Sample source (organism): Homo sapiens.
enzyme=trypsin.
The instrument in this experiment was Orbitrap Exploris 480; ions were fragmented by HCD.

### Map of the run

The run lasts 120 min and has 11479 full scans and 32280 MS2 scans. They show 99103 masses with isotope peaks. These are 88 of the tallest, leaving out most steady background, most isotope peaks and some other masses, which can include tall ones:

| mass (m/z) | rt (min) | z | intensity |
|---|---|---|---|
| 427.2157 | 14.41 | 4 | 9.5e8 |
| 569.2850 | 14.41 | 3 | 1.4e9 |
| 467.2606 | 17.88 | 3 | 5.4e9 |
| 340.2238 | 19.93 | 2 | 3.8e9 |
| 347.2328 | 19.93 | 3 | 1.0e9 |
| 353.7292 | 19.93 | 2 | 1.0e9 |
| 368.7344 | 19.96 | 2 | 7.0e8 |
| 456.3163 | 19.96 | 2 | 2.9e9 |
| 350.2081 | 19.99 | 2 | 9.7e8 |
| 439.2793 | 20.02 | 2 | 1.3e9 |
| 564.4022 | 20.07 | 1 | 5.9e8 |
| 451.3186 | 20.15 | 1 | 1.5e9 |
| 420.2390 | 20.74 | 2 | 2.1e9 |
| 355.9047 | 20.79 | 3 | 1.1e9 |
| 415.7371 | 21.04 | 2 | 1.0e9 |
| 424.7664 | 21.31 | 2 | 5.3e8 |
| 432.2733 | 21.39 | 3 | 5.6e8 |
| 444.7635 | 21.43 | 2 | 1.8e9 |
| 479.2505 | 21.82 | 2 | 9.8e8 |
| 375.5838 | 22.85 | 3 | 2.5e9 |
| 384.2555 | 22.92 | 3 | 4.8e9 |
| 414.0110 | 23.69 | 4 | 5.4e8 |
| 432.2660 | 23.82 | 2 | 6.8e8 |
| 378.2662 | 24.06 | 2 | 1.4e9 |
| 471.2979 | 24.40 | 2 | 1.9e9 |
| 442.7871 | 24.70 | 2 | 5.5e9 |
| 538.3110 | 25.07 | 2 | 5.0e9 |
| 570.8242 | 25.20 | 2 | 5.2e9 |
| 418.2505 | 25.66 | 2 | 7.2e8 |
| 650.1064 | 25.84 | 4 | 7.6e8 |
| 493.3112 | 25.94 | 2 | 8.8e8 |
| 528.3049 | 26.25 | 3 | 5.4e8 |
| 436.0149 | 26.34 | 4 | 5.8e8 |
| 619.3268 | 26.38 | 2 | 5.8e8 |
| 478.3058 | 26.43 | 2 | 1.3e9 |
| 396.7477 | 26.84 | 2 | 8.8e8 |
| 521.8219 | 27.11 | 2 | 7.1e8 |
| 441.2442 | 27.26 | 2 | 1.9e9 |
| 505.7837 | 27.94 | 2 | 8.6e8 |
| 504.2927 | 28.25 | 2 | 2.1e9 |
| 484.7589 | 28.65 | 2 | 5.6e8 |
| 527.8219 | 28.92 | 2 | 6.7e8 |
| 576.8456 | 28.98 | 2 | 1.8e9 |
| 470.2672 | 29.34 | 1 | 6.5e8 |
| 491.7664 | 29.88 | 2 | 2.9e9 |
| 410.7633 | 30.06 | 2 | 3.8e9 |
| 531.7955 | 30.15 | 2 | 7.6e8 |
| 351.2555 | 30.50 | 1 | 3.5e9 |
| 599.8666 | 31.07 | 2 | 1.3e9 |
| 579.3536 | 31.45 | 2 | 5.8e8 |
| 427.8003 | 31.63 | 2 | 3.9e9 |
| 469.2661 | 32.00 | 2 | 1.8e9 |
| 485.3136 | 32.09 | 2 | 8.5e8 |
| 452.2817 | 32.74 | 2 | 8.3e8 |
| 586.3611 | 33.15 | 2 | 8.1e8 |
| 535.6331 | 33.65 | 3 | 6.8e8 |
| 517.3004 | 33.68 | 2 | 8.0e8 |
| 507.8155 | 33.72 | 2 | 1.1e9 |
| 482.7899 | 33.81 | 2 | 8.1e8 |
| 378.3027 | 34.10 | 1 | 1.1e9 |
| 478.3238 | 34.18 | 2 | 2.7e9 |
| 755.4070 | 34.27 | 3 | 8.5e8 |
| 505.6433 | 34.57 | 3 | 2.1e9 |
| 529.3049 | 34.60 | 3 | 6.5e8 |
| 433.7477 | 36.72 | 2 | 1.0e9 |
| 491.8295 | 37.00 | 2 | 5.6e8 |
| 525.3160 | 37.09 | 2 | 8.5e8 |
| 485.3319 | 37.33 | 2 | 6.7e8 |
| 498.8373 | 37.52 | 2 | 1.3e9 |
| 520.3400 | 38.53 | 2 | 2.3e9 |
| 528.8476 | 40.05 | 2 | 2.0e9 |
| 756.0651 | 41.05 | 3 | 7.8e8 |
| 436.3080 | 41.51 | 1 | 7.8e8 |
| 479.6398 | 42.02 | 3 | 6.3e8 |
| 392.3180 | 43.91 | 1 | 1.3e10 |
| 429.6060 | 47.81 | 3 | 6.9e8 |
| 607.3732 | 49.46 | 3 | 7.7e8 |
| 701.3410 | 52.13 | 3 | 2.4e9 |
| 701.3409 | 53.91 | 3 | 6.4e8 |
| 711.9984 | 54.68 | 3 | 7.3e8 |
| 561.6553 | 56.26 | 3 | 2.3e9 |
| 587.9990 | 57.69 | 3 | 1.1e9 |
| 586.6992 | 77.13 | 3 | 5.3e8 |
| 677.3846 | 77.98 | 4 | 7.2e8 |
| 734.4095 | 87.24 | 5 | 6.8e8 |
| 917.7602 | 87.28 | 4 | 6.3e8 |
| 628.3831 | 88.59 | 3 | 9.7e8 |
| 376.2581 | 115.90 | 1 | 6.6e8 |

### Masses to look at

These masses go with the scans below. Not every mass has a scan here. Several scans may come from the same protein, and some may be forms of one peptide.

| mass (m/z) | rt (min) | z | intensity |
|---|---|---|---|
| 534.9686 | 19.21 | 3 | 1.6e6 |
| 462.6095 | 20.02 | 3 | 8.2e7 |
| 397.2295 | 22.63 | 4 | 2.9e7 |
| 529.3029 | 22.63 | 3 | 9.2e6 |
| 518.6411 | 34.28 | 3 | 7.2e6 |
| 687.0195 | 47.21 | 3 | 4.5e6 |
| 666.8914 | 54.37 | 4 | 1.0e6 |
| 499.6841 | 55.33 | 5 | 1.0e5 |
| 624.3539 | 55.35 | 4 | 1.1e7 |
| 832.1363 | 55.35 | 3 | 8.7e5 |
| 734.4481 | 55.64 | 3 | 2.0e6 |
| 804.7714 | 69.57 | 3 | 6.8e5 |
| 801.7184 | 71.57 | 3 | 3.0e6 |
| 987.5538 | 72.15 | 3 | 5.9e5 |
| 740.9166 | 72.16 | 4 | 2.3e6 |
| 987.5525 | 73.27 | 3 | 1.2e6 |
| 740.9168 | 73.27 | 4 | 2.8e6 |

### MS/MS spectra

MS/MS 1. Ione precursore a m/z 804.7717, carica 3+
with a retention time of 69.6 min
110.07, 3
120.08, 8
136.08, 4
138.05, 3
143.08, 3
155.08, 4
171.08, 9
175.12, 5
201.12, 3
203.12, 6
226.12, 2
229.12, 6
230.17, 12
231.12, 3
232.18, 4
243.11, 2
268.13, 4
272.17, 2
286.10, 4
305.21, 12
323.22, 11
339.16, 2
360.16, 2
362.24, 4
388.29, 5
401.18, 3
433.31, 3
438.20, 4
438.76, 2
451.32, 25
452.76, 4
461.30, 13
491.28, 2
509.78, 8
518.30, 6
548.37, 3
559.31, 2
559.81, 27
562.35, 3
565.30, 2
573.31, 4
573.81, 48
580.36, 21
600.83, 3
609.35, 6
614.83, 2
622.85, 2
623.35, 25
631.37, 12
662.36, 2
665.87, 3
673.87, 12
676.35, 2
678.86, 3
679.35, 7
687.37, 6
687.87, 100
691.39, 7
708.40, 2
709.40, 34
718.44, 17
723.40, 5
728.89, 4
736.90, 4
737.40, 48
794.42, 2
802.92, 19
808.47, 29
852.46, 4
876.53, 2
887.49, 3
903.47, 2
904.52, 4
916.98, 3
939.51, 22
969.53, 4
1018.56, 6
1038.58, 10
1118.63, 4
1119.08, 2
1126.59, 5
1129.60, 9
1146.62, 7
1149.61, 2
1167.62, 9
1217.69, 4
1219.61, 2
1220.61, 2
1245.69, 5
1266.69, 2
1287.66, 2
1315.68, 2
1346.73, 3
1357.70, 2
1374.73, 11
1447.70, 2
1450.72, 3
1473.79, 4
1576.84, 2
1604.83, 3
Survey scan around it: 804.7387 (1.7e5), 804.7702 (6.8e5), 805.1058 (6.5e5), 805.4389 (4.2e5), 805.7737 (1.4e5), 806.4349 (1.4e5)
Candidates:
1. [TMTpro]-RGSIGENQVEVMVEEK[TMTpro] [almost certain, 99%]
Source protein: Caldesmon (CALD1, Q05682)
Peaks accounted for:
* 451.32 = y1
* 580.36 = y2
* 709.40 = y3
* 808.47 = y4
* 939.51 = y5
* 1038.58 = y6
* 1167.62 = y7
* 1266.69 = y8
* 904.52 = b6
* 452.76 = b6++
* 1018.56 = b7
* 509.78 = b7++
* 1146.62 = b8
* 573.81 = b8++
* 1245.69 = b9
* 623.35 = b9++
* 1374.73 = b10
* 687.87 = b10++
* 1473.79 = b11
* 737.40 = b11++
* 1604.83 = b12
* 802.92 = b12++
* 852.46 = b13++
* 916.98 = b14++
* 433.31 = y1-H2O
* 562.35 = y2-H2O
* 691.39 = y3-H2O
* 1149.61 = y7-H2O
* 887.49 = b6-NH3
* 1129.60 = b8-NH3
* 565.30 = b8-NH3++
* 614.83 = b9-NH3++
* 1357.70 = b10-NH3
* 678.86 = b10-H2O++
* 679.35 = b10-NH3++
* 728.89 = b11-NH3++
* 876.53 = a6
* 1118.63 = a8
* 1217.69 = a9
* 1346.73 = a10
* 1576.84 = a12
* 201.12 = internal SI
* 203.12 = internal VM-CO
* 229.12 = internal VE
* 231.12 = internal VM
* 243.11 = internal NQ
* 360.16 = internal EVM
* 305.21 = whole tag

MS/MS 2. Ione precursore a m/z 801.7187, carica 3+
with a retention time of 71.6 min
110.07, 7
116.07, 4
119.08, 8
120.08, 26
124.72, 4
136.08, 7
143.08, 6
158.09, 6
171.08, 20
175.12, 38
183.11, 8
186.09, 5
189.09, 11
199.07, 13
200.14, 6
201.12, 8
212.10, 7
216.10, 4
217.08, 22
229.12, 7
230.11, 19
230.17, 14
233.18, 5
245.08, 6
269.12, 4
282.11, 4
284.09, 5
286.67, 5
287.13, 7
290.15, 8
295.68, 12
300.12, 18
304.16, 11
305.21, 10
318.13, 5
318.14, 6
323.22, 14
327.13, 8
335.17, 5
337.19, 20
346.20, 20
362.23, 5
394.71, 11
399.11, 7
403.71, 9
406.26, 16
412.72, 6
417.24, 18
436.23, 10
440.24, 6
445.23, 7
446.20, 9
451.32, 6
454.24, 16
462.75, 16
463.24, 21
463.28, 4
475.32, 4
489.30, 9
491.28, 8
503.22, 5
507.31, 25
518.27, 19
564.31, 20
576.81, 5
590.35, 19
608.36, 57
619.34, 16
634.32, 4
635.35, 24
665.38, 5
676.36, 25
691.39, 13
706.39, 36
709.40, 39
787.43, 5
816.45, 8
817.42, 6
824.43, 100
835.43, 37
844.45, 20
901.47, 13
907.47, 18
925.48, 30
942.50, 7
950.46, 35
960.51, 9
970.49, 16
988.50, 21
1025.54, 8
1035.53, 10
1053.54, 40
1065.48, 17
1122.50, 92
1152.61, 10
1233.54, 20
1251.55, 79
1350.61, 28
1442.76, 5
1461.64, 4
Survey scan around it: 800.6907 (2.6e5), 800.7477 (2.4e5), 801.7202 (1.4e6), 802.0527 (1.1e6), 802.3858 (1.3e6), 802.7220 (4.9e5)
Candidates:
1. [TMTpro]-TTTTN[Deamidated]TQVEGDDEAAFLER [almost certain, 99%]
Source protein: Caldesmon (CALD1, Q05682)
Peaks accounted for:
* 175.12 = y1
* 304.16 = y2
* 417.24 = y3
* 564.31 = y4
* 635.35 = y5
* 706.39 = y6
* 835.43 = y7
* 950.46 = y8
* 1065.48 = y9
* 1122.50 = y10
* 1251.55 = y11
* 1350.61 = y12
* 406.26 = b1
* 507.31 = b2
* 608.36 = b3
* 709.40 = b4
* 824.43 = b5
* 925.48 = b6
* 1053.54 = b7
* 1152.61 = b8
* 158.09 = y1-NH3
* 287.13 = y2-NH3
* 817.42 = y7-H2O
* 1233.54 = y11-H2O
* 1461.64 = y13-NH3
* 489.30 = b2-H2O
* 590.35 = b3-H2O
* 691.39 = b4-H2O
* 907.47 = b6-H2O
* 1035.53 = b7-H2O
* 1025.54 = a7
* 143.08 = internal AA
* 189.09 = internal TN[Deamidated]-CO
* 199.07 = internal TN[Deamidated]-H2O
* 201.12 = internal VE-CO
* 212.10 = internal TQ-H2O
* 217.08 = internal TN[Deamidated]
* 229.12 = internal VE
* 230.11 = internal TQ
* 245.08 = internal DE
* 290.15 = internal AAF
* 300.12 = internal TTN[Deamidated]-H2O
* 318.13 = internal TTN[Deamidated]
* 120.08 = immonium F
* 305.21 = whole tag

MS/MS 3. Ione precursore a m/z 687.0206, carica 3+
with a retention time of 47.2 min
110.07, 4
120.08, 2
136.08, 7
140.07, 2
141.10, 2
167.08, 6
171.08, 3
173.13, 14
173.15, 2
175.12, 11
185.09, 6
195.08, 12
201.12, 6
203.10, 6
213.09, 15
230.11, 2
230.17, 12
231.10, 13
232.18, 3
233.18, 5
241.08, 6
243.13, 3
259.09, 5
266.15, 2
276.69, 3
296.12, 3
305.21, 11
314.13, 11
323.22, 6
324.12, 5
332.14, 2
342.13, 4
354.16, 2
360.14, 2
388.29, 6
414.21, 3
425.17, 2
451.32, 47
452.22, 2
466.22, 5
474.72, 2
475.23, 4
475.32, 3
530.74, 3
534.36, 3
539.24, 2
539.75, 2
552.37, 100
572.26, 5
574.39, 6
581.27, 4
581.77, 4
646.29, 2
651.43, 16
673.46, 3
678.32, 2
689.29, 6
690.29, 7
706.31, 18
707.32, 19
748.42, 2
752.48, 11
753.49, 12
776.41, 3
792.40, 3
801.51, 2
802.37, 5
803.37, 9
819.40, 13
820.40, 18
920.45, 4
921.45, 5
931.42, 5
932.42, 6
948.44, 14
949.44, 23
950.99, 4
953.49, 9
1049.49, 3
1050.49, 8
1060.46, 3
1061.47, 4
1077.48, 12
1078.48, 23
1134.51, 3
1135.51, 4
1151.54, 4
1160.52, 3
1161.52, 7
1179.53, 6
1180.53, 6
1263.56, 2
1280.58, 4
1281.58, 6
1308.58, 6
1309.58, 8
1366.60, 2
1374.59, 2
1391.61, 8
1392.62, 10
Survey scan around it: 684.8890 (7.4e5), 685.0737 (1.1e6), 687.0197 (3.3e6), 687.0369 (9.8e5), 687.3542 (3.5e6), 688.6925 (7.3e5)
Candidates:
1. QERYEIEETETVTK[TMTpro] [almost certain, 99%]
Source protein: Caldesmon (CALD1, Q05682)
Peaks accounted for:
* 451.32 = y1
* 552.37 = y2
* 276.69 = y2++
* 651.43 = y3
* 752.48 = y4
* 414.21 = b3
* 706.31 = b5
* 819.40 = b6
* 948.44 = b7
* 474.72 = b7++
* 1077.48 = b8
* 539.24 = b8++
* 534.36 = y2-H2O
* 241.08 = b2-NH3
* 689.29 = b5-NH3
* 802.37 = b6-NH3
* 931.42 = b7-NH3
* 1060.46 = b8-NH3
* 1160.52 = b9-H2O
* 230.11 = a2
* 678.32 = a5
* 920.45 = a7
* 1049.49 = a8
* 173.13 = internal TV-CO
* 201.12 = internal TV
* 203.10 = internal ET-CO
* 213.09 = internal ET-H2O
* 231.10 = internal ET
* 243.13 = internal EI
* 259.09 = internal EE
* 314.13 = internal TET-H2O
* 332.14 = internal TET
* 342.13 = internal EET-H2O
* 360.14 = internal EET
* 136.08 = immonium Y
* 305.21 = whole tag
* 539.75 = b8++ isotope
* 932.42 = b7-NH3 isotope
* 1061.47 = b8-NH3 isotope

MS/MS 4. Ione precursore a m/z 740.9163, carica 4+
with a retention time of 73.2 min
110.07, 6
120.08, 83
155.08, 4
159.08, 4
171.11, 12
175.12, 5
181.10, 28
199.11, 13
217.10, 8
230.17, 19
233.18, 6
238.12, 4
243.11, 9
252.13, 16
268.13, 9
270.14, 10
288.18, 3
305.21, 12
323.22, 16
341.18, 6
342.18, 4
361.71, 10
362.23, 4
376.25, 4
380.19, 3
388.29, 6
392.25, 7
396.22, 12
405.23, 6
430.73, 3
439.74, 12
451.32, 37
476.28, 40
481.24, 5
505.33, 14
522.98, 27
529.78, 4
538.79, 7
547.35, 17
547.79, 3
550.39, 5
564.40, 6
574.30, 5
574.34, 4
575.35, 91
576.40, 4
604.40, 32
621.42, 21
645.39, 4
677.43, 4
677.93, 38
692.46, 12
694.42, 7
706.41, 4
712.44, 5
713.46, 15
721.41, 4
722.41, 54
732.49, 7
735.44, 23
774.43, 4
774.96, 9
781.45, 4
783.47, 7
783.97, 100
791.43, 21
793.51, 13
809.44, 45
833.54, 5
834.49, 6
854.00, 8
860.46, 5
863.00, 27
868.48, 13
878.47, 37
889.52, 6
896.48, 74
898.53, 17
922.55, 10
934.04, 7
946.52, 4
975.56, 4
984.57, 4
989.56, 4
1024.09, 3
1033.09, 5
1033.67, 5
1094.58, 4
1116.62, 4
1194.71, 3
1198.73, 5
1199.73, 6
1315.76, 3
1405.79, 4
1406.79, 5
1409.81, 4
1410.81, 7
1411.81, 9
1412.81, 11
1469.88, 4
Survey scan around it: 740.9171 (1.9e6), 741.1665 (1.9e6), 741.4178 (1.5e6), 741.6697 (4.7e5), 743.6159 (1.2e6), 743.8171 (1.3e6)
Candidates:
1. [TMTpro]-GNVFSSPTAAGTPN[Deamidated]K[TMTpro]ETAGLK[TMTpro] [almost certain, 99%]
Source protein: Caldesmon (CALD1, Q05682)
Peaks accounted for:
* 451.32 = y1
* 564.40 = y2
* 621.42 = y3
* 692.46 = y4
* 793.51 = y5
* 922.55 = y6
* 677.93 = y7++
* 1469.88 = y8
* 735.44 = y8++
* 783.97 = y9++
* 522.98 = y9+++
* 834.49 = y10++
* 863.00 = y11++
* 898.53 = y12++
* 934.04 = y13++
* 984.57 = y14++
* 1033.09 = y15++
* 362.23 = b1
* 476.28 = b2
* 575.35 = b3
* 722.41 = b4
* 809.44 = b5
* 896.48 = b6
* 1094.58 = b8
* 604.40 = y3-NH3
* 774.96 = y9-H2O++
* 854.00 = y11-H2O++
* 889.52 = y12-H2O++
* 975.56 = y14-H2O++
* 1024.09 = y15-H2O++
* 791.43 = b5-H2O
* 878.47 = b6-H2O
* 547.35 = a3
* 694.42 = a4
* 781.45 = a5
* 868.48 = a6
* 159.08 = internal GT
* 171.11 = internal GL
* 181.10 = internal PT-H2O
* 199.11 = internal PT
* 252.13 = internal PTA-H2O
* 270.14 = internal PTA
* 341.18 = internal PTAA
* 645.39 = internal PN[Deamidated]K[TMTpro]
* 774.43 = internal PN[Deamidated]K[TMTpro]E
* 946.52 = internal PN[Deamidated]K[TMTpro]ETA
* 120.08 = immonium F
* 305.21 = whole tag

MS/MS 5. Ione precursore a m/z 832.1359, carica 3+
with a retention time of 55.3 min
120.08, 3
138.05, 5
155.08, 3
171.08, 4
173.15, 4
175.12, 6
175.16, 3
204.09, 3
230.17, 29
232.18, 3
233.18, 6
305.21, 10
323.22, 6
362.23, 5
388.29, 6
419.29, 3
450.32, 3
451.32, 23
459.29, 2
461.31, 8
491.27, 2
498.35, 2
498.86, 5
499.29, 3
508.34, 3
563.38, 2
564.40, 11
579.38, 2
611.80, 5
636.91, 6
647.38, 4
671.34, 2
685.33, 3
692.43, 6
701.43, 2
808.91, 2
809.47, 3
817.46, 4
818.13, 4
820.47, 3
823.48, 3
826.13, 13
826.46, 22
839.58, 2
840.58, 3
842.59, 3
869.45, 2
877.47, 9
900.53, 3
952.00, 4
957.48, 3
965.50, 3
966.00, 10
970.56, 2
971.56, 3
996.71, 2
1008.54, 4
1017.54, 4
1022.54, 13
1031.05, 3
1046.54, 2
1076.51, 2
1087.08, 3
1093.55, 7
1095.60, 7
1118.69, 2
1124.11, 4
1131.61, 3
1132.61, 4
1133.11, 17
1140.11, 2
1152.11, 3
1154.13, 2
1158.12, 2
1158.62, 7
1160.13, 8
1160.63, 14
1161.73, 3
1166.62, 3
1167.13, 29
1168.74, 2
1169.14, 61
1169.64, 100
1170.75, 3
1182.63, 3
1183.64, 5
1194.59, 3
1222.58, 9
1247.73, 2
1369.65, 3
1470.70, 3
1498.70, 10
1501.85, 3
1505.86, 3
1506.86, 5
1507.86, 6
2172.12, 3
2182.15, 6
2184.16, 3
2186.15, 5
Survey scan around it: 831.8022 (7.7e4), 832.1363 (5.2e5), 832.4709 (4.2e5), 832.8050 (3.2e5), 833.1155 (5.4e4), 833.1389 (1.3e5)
Candidates:
1. [TMTpro]-RGETESEEFEK[TMTpro]LK[TMTpro] [almost certain, 99%]
Source protein: Caldesmon (CALD1, Q05682)
Peaks accounted for:
* 451.32 = y1
* 564.40 = y2
* 996.71 = y3
* 498.86 = y3++
* 563.38 = y4++
* 636.91 = y5++
* 701.43 = y6++
* 809.47 = y8++
* 1017.54 = y12++
* 461.31 = b1
* 647.38 = b3
* 877.47 = b5
* 1093.55 = b7
* 1222.58 = b8
* 611.80 = b8++
* 1369.65 = b9
* 685.33 = b9++
* 1498.70 = b10
* 966.00 = b11++
* 1022.54 = b12++
* 692.43 = y6-H2O++
* 1008.54 = y12-H2O++
* 1076.51 = b7-NH3
* 957.48 = b11-NH3++
* 1194.59 = a8
* 1470.70 = a10
* 826.13 = precursor-H2O+++
* 826.46 = precursor-NH3+++
* 120.08 = immonium F
* 305.21 = whole tag

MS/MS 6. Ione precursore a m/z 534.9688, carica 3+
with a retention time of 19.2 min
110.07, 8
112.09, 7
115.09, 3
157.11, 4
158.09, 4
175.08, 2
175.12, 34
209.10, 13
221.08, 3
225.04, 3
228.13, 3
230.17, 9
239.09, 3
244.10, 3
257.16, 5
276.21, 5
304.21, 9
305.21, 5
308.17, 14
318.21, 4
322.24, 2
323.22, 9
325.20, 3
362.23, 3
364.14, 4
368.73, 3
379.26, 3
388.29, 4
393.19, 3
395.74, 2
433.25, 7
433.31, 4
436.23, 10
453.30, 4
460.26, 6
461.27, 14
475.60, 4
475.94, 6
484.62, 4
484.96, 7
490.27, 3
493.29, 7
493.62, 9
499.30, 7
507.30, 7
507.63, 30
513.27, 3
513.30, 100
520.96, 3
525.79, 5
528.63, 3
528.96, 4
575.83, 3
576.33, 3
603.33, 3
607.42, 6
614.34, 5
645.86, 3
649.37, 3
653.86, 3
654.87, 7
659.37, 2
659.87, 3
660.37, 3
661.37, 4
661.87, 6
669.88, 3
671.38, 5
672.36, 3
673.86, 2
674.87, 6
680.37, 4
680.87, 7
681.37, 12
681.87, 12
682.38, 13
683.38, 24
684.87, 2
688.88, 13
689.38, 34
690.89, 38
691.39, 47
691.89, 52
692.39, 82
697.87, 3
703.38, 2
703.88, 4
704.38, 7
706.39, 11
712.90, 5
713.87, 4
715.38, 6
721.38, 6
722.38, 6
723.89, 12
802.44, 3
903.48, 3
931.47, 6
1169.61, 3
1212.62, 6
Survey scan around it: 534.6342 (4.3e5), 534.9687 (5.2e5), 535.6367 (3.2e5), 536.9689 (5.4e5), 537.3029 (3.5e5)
Candidates:
1. [TMTpro]-M[Oxidation]REEEK[TMTpro]R picked at isotope +1 [more likely than not, 75%]
2. other [less likely, 25%]
Source protein: Caldesmon (CALD1, Q05682), if the peptide is right
Peaks accounted for:
* 175.12 = y1
* 607.42 = y2
* 304.21 = y2++
* 368.73 = y3++
* 433.25 = y4++
* 575.83 = y6++
* 157.11 = y1-H2O
* 158.09 = y1-NH3
* 802.44 = b4-CH4SO
* 931.47 = b5-CH4SO
* 513.30 = precursor-CH4SO+++
* 528.63 = precursor-H2O+++
* 528.96 = precursor-NH3+++
* 112.09 = immonium R-NH3
* 305.21 = whole tag
* 576.33 = y6++ isotope

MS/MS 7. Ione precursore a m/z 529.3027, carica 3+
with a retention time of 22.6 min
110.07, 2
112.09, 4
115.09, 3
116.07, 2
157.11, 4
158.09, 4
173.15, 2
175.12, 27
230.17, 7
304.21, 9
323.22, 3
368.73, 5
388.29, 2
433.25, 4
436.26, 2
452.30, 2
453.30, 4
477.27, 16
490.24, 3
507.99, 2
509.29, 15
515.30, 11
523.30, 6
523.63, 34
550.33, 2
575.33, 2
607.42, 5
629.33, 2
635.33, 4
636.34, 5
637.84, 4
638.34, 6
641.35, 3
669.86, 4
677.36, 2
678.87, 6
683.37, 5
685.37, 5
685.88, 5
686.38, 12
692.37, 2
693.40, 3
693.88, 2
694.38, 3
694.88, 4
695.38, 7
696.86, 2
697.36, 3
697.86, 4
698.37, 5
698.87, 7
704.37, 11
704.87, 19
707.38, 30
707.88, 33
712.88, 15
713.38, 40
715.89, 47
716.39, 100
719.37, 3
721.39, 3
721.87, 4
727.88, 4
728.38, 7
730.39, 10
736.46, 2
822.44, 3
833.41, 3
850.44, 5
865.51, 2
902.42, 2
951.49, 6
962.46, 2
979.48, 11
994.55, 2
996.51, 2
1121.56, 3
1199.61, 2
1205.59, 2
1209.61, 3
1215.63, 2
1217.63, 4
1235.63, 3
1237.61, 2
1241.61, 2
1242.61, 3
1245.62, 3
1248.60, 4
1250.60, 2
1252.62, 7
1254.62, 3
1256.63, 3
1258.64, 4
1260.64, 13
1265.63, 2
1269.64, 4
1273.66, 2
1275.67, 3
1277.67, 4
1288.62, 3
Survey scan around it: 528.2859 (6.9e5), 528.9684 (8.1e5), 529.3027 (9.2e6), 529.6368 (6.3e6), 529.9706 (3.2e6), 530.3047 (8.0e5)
Candidates:
1. [TMTpro]-MREEEK[TMTpro]R [almost certain, 99%]
Source protein: Caldesmon (CALD1, Q05682)
Peaks accounted for:
* 175.12 = y1
* 607.42 = y2
* 304.21 = y2++
* 736.46 = y3
* 368.73 = y3++
* 865.51 = y4
* 433.25 = y4++
* 994.55 = y5
* 436.26 = b1
* 850.44 = b4
* 979.48 = b5
* 490.24 = b5++
* 157.11 = y1-H2O
* 158.09 = y1-NH3
* 575.33 = b2-NH3
* 704.37 = b3-NH3
* 833.41 = b4-NH3
* 962.46 = b5-NH3
* 693.40 = a3
* 822.44 = a4
* 951.49 = a5
* 523.30 = precursor-H2O+++
* 523.63 = precursor-NH3+++
* 112.09 = immonium R-NH3

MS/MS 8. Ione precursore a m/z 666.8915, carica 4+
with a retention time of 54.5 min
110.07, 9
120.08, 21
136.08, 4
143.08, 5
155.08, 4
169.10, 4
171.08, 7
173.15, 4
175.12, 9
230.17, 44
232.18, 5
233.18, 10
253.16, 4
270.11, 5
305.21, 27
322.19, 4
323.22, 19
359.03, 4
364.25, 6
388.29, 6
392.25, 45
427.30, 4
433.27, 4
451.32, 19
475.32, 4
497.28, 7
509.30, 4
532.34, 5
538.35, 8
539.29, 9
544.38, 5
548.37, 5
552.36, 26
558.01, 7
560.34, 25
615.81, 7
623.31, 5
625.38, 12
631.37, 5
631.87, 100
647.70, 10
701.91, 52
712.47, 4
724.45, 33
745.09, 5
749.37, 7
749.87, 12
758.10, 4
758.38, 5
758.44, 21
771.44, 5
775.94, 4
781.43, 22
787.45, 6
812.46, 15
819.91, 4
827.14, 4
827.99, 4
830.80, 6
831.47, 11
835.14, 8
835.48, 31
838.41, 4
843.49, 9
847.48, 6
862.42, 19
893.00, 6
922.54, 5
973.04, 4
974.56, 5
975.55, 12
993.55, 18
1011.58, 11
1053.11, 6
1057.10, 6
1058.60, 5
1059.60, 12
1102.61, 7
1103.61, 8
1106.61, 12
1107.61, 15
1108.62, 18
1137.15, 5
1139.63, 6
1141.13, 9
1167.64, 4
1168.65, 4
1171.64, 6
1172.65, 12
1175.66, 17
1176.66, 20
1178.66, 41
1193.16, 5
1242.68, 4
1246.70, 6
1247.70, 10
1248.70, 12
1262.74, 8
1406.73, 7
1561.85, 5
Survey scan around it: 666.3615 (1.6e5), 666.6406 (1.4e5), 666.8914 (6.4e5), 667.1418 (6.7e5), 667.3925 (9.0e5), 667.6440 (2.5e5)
Candidates: unknown

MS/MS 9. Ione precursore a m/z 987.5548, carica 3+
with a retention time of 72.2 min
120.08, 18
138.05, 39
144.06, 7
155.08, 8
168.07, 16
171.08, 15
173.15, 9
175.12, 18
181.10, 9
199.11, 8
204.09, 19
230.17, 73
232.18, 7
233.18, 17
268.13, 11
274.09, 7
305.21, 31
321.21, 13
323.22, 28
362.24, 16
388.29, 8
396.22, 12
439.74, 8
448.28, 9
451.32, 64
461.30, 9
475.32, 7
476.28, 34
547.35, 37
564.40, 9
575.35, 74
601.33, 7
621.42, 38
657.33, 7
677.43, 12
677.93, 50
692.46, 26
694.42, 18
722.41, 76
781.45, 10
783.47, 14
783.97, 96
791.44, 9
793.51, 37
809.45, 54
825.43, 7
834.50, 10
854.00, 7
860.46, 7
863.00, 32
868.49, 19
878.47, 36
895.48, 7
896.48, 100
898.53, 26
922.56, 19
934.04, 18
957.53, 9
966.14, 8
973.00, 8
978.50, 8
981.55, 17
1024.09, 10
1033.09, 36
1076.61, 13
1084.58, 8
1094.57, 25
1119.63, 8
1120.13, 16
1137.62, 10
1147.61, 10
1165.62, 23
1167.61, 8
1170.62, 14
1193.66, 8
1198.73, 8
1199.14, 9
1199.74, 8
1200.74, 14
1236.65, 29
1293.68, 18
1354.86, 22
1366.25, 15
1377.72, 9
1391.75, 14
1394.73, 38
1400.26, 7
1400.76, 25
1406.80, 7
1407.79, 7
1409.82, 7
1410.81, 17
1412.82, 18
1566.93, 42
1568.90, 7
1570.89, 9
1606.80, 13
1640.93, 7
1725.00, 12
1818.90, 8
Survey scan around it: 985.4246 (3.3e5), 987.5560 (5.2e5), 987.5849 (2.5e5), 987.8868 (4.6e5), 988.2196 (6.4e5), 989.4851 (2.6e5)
Same neutral mass as scan 4, in a different charge state. Shared peaks include that scan's y6, y7++, y9++, y10++, y11++, y12++, y13++ and y15++.
Candidates:
1. [TMTpro]-GNVFSSPTAAGTPN[Deamidated]K[TMTpro]ETAGLK[TMTpro] [almost certain, 99%]
Source protein: Caldesmon (CALD1, Q05682)
Peaks accounted for:
* 451.32 = y1
* 564.40 = y2
* 621.42 = y3
* 692.46 = y4
* 793.51 = y5
* 922.56 = y6
* 1354.86 = y7
* 677.93 = y7++
* 1566.93 = y9
* 783.97 = y9++
* 834.50 = y10++
* 1725.00 = y11
* 863.00 = y11++
* 898.53 = y12++
* 934.04 = y13++
* 1033.09 = y15++
* 1076.61 = y16++
* 1120.13 = y17++
* 1193.66 = y18++
* 362.24 = b1
* 476.28 = b2
* 575.35 = b3
* 722.41 = b4
* 809.45 = b5
* 896.48 = b6
* 1094.57 = b8
* 1165.62 = b9
* 1236.65 = b10
* 1293.68 = b11
* 1394.73 = b12
* 1606.80 = b14
* 1084.58 = b16++
* 1170.62 = b18++
* 1199.14 = b19++
* 854.00 = y11-H2O++
* 1024.09 = y15-H2O++
* 791.44 = b5-H2O
* 878.47 = b6-H2O
* 1147.61 = b9-H2O
* 448.28 = a2
* 547.35 = a3
* 694.42 = a4
* 781.45 = a5
* 868.49 = a6
* 1137.62 = a9
* 981.55 = precursor-H2O+++
* 181.10 = internal PT-H2O
* 199.11 = internal PT
* 120.08 = immonium F
* 305.21 = whole tag

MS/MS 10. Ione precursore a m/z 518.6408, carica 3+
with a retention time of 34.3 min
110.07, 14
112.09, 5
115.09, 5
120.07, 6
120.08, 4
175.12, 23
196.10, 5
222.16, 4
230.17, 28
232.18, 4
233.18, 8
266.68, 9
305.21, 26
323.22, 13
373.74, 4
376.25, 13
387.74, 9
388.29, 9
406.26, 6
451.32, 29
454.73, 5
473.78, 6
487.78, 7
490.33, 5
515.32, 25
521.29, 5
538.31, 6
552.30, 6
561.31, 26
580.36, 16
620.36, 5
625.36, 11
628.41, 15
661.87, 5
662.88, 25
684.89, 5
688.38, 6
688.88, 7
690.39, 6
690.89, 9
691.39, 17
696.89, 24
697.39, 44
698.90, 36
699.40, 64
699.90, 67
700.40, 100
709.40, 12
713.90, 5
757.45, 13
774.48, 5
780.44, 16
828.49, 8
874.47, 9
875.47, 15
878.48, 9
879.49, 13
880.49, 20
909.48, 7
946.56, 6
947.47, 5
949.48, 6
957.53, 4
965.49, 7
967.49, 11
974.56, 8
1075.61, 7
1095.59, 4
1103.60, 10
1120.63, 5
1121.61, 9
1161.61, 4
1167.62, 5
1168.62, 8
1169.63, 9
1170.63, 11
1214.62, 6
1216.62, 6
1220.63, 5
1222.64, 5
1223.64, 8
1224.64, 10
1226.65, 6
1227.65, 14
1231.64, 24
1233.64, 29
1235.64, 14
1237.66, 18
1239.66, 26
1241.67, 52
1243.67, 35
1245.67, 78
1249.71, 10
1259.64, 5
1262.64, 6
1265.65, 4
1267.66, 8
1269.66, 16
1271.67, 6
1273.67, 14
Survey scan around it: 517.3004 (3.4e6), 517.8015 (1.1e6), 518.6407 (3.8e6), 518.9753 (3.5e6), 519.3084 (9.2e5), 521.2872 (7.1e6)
Candidates:
1. [TMTpro]-ARIEAEEK[TMTpro] [almost certain, 99%]
Source protein: Caldesmon (CALD1, Q05682)
Peaks accounted for:
* 451.32 = y1
* 580.36 = y2
* 709.40 = y3
* 780.44 = y4
* 909.48 = y5
* 376.25 = b1
* 266.68 = b2++
* 323.22 = b3++
* 774.48 = b4
* 387.74 = b4++
* 974.56 = b6
* 487.78 = b6++
* 1103.60 = b7
* 552.30 = b7++
* 691.39 = y3-H2O
* 515.32 = b2-NH3
* 628.41 = b3-NH3
* 757.45 = b4-NH3
* 828.49 = b5-NH3
* 957.53 = b6-NH3
* 946.56 = a6
* 1075.61 = a7
* 112.09 = immonium R-NH3
* 305.21 = whole tag

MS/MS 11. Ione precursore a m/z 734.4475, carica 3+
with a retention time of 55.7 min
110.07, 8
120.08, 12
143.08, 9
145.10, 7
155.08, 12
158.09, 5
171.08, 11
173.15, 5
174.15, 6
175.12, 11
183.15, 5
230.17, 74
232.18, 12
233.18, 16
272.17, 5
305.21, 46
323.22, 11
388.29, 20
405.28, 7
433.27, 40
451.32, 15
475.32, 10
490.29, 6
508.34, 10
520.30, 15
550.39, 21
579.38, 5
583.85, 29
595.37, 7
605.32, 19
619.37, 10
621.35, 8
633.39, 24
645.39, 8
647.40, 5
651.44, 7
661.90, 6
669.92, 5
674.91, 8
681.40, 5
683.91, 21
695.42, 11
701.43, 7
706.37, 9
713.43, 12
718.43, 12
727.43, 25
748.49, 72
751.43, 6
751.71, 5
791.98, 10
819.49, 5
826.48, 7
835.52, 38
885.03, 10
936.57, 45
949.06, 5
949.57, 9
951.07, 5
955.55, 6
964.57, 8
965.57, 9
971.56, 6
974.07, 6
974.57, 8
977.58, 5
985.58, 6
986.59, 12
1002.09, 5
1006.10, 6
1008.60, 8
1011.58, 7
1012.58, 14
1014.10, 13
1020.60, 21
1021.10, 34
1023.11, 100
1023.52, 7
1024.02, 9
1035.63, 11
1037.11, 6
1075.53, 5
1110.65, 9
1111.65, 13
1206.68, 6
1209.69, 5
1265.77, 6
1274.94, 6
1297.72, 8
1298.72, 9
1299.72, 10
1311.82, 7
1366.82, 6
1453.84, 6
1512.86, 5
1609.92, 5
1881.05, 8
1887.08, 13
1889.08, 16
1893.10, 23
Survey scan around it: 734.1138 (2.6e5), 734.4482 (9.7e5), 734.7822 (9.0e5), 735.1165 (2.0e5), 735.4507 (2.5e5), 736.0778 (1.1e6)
Candidates:
1. [TMTpro]-QSVDK[TMTpro]VTSPTK[TMTpro]V [almost certain, 99%]
Source protein: Caldesmon (CALD1, Q05682)
Peaks accounted for:
* 550.39 = y2
* 651.44 = y3
* 748.49 = y4
* 835.52 = y5
* 936.57 = y6
* 1035.63 = y7
* 791.98 = y9++
* 885.03 = y11++
* 433.27 = b1
* 520.30 = b2
* 619.37 = b3
* 583.85 = b5++
* 1265.77 = b6
* 633.39 = b6++
* 1366.82 = b7
* 683.91 = b7++
* 1453.84 = b8
* 727.43 = b8++
* 826.48 = b10++
* 674.91 = b7-H2O++
* 718.43 = b8-H2O++
* 405.28 = a1
* 647.40 = internal VDK[TMTpro]
* 305.21 = whole tag

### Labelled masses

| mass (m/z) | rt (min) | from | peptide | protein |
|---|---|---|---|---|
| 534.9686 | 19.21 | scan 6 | [TMTpro]-M[Oxidation]REEEK[TMTpro]R picked at isotope +1 (uncertain) | CALD1, if the peptide is right |
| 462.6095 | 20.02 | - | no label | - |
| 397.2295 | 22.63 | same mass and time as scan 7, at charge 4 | [TMTpro]-MREEEK[TMTpro]R | CALD1 |
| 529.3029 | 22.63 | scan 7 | [TMTpro]-MREEEK[TMTpro]R | CALD1 |
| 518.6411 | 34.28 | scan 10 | [TMTpro]-ARIEAEEK[TMTpro] | CALD1 |
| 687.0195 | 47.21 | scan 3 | QERYEIEETETVTK[TMTpro] | CALD1 |
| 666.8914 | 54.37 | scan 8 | no label | - |
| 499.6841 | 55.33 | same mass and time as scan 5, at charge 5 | [TMTpro]-RGETESEEFEK[TMTpro]LK[TMTpro] | CALD1 |
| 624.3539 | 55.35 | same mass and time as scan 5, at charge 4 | [TMTpro]-RGETESEEFEK[TMTpro]LK[TMTpro] | CALD1 |
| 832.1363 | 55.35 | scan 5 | [TMTpro]-RGETESEEFEK[TMTpro]LK[TMTpro] | CALD1 |
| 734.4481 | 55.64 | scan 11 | [TMTpro]-QSVDK[TMTpro]VTSPTK[TMTpro]V | CALD1 |
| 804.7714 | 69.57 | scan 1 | [TMTpro]-RGSIGENQVEVMVEEK[TMTpro] | CALD1 |
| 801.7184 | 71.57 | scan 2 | [TMTpro]-TTTTN[Deamidated]TQVEGDDEAAFLER | CALD1 |
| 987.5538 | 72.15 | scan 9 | [TMTpro]-GNVFSSPTAAGTPN[Deamidated]K[TMTpro]ETAGLK[TMTpro] | CALD1 |
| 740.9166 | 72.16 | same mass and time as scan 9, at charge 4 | [TMTpro]-GNVFSSPTAAGTPN[Deamidated]K[TMTpro]ETAGLK[TMTpro] | CALD1 |
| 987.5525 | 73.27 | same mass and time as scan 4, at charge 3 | [TMTpro]-GNVFSSPTAAGTPN[Deamidated]K[TMTpro]ETAGLK[TMTpro] | CALD1 |
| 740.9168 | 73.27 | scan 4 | [TMTpro]-GNVFSSPTAAGTPN[Deamidated]K[TMTpro]ETAGLK[TMTpro] | CALD1 |

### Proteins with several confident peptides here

- Scans 1, 2, 3, 4, 5, 7, 9, 10 and 11: 8 peptides of Caldesmon (CALD1, Q05682). These scans cover residues 81-99, 157-170, 200-215, 293-300, 317-323, 543-555, 719-739 and 782-793 of its 793 residues. Scan 6 may belong here too.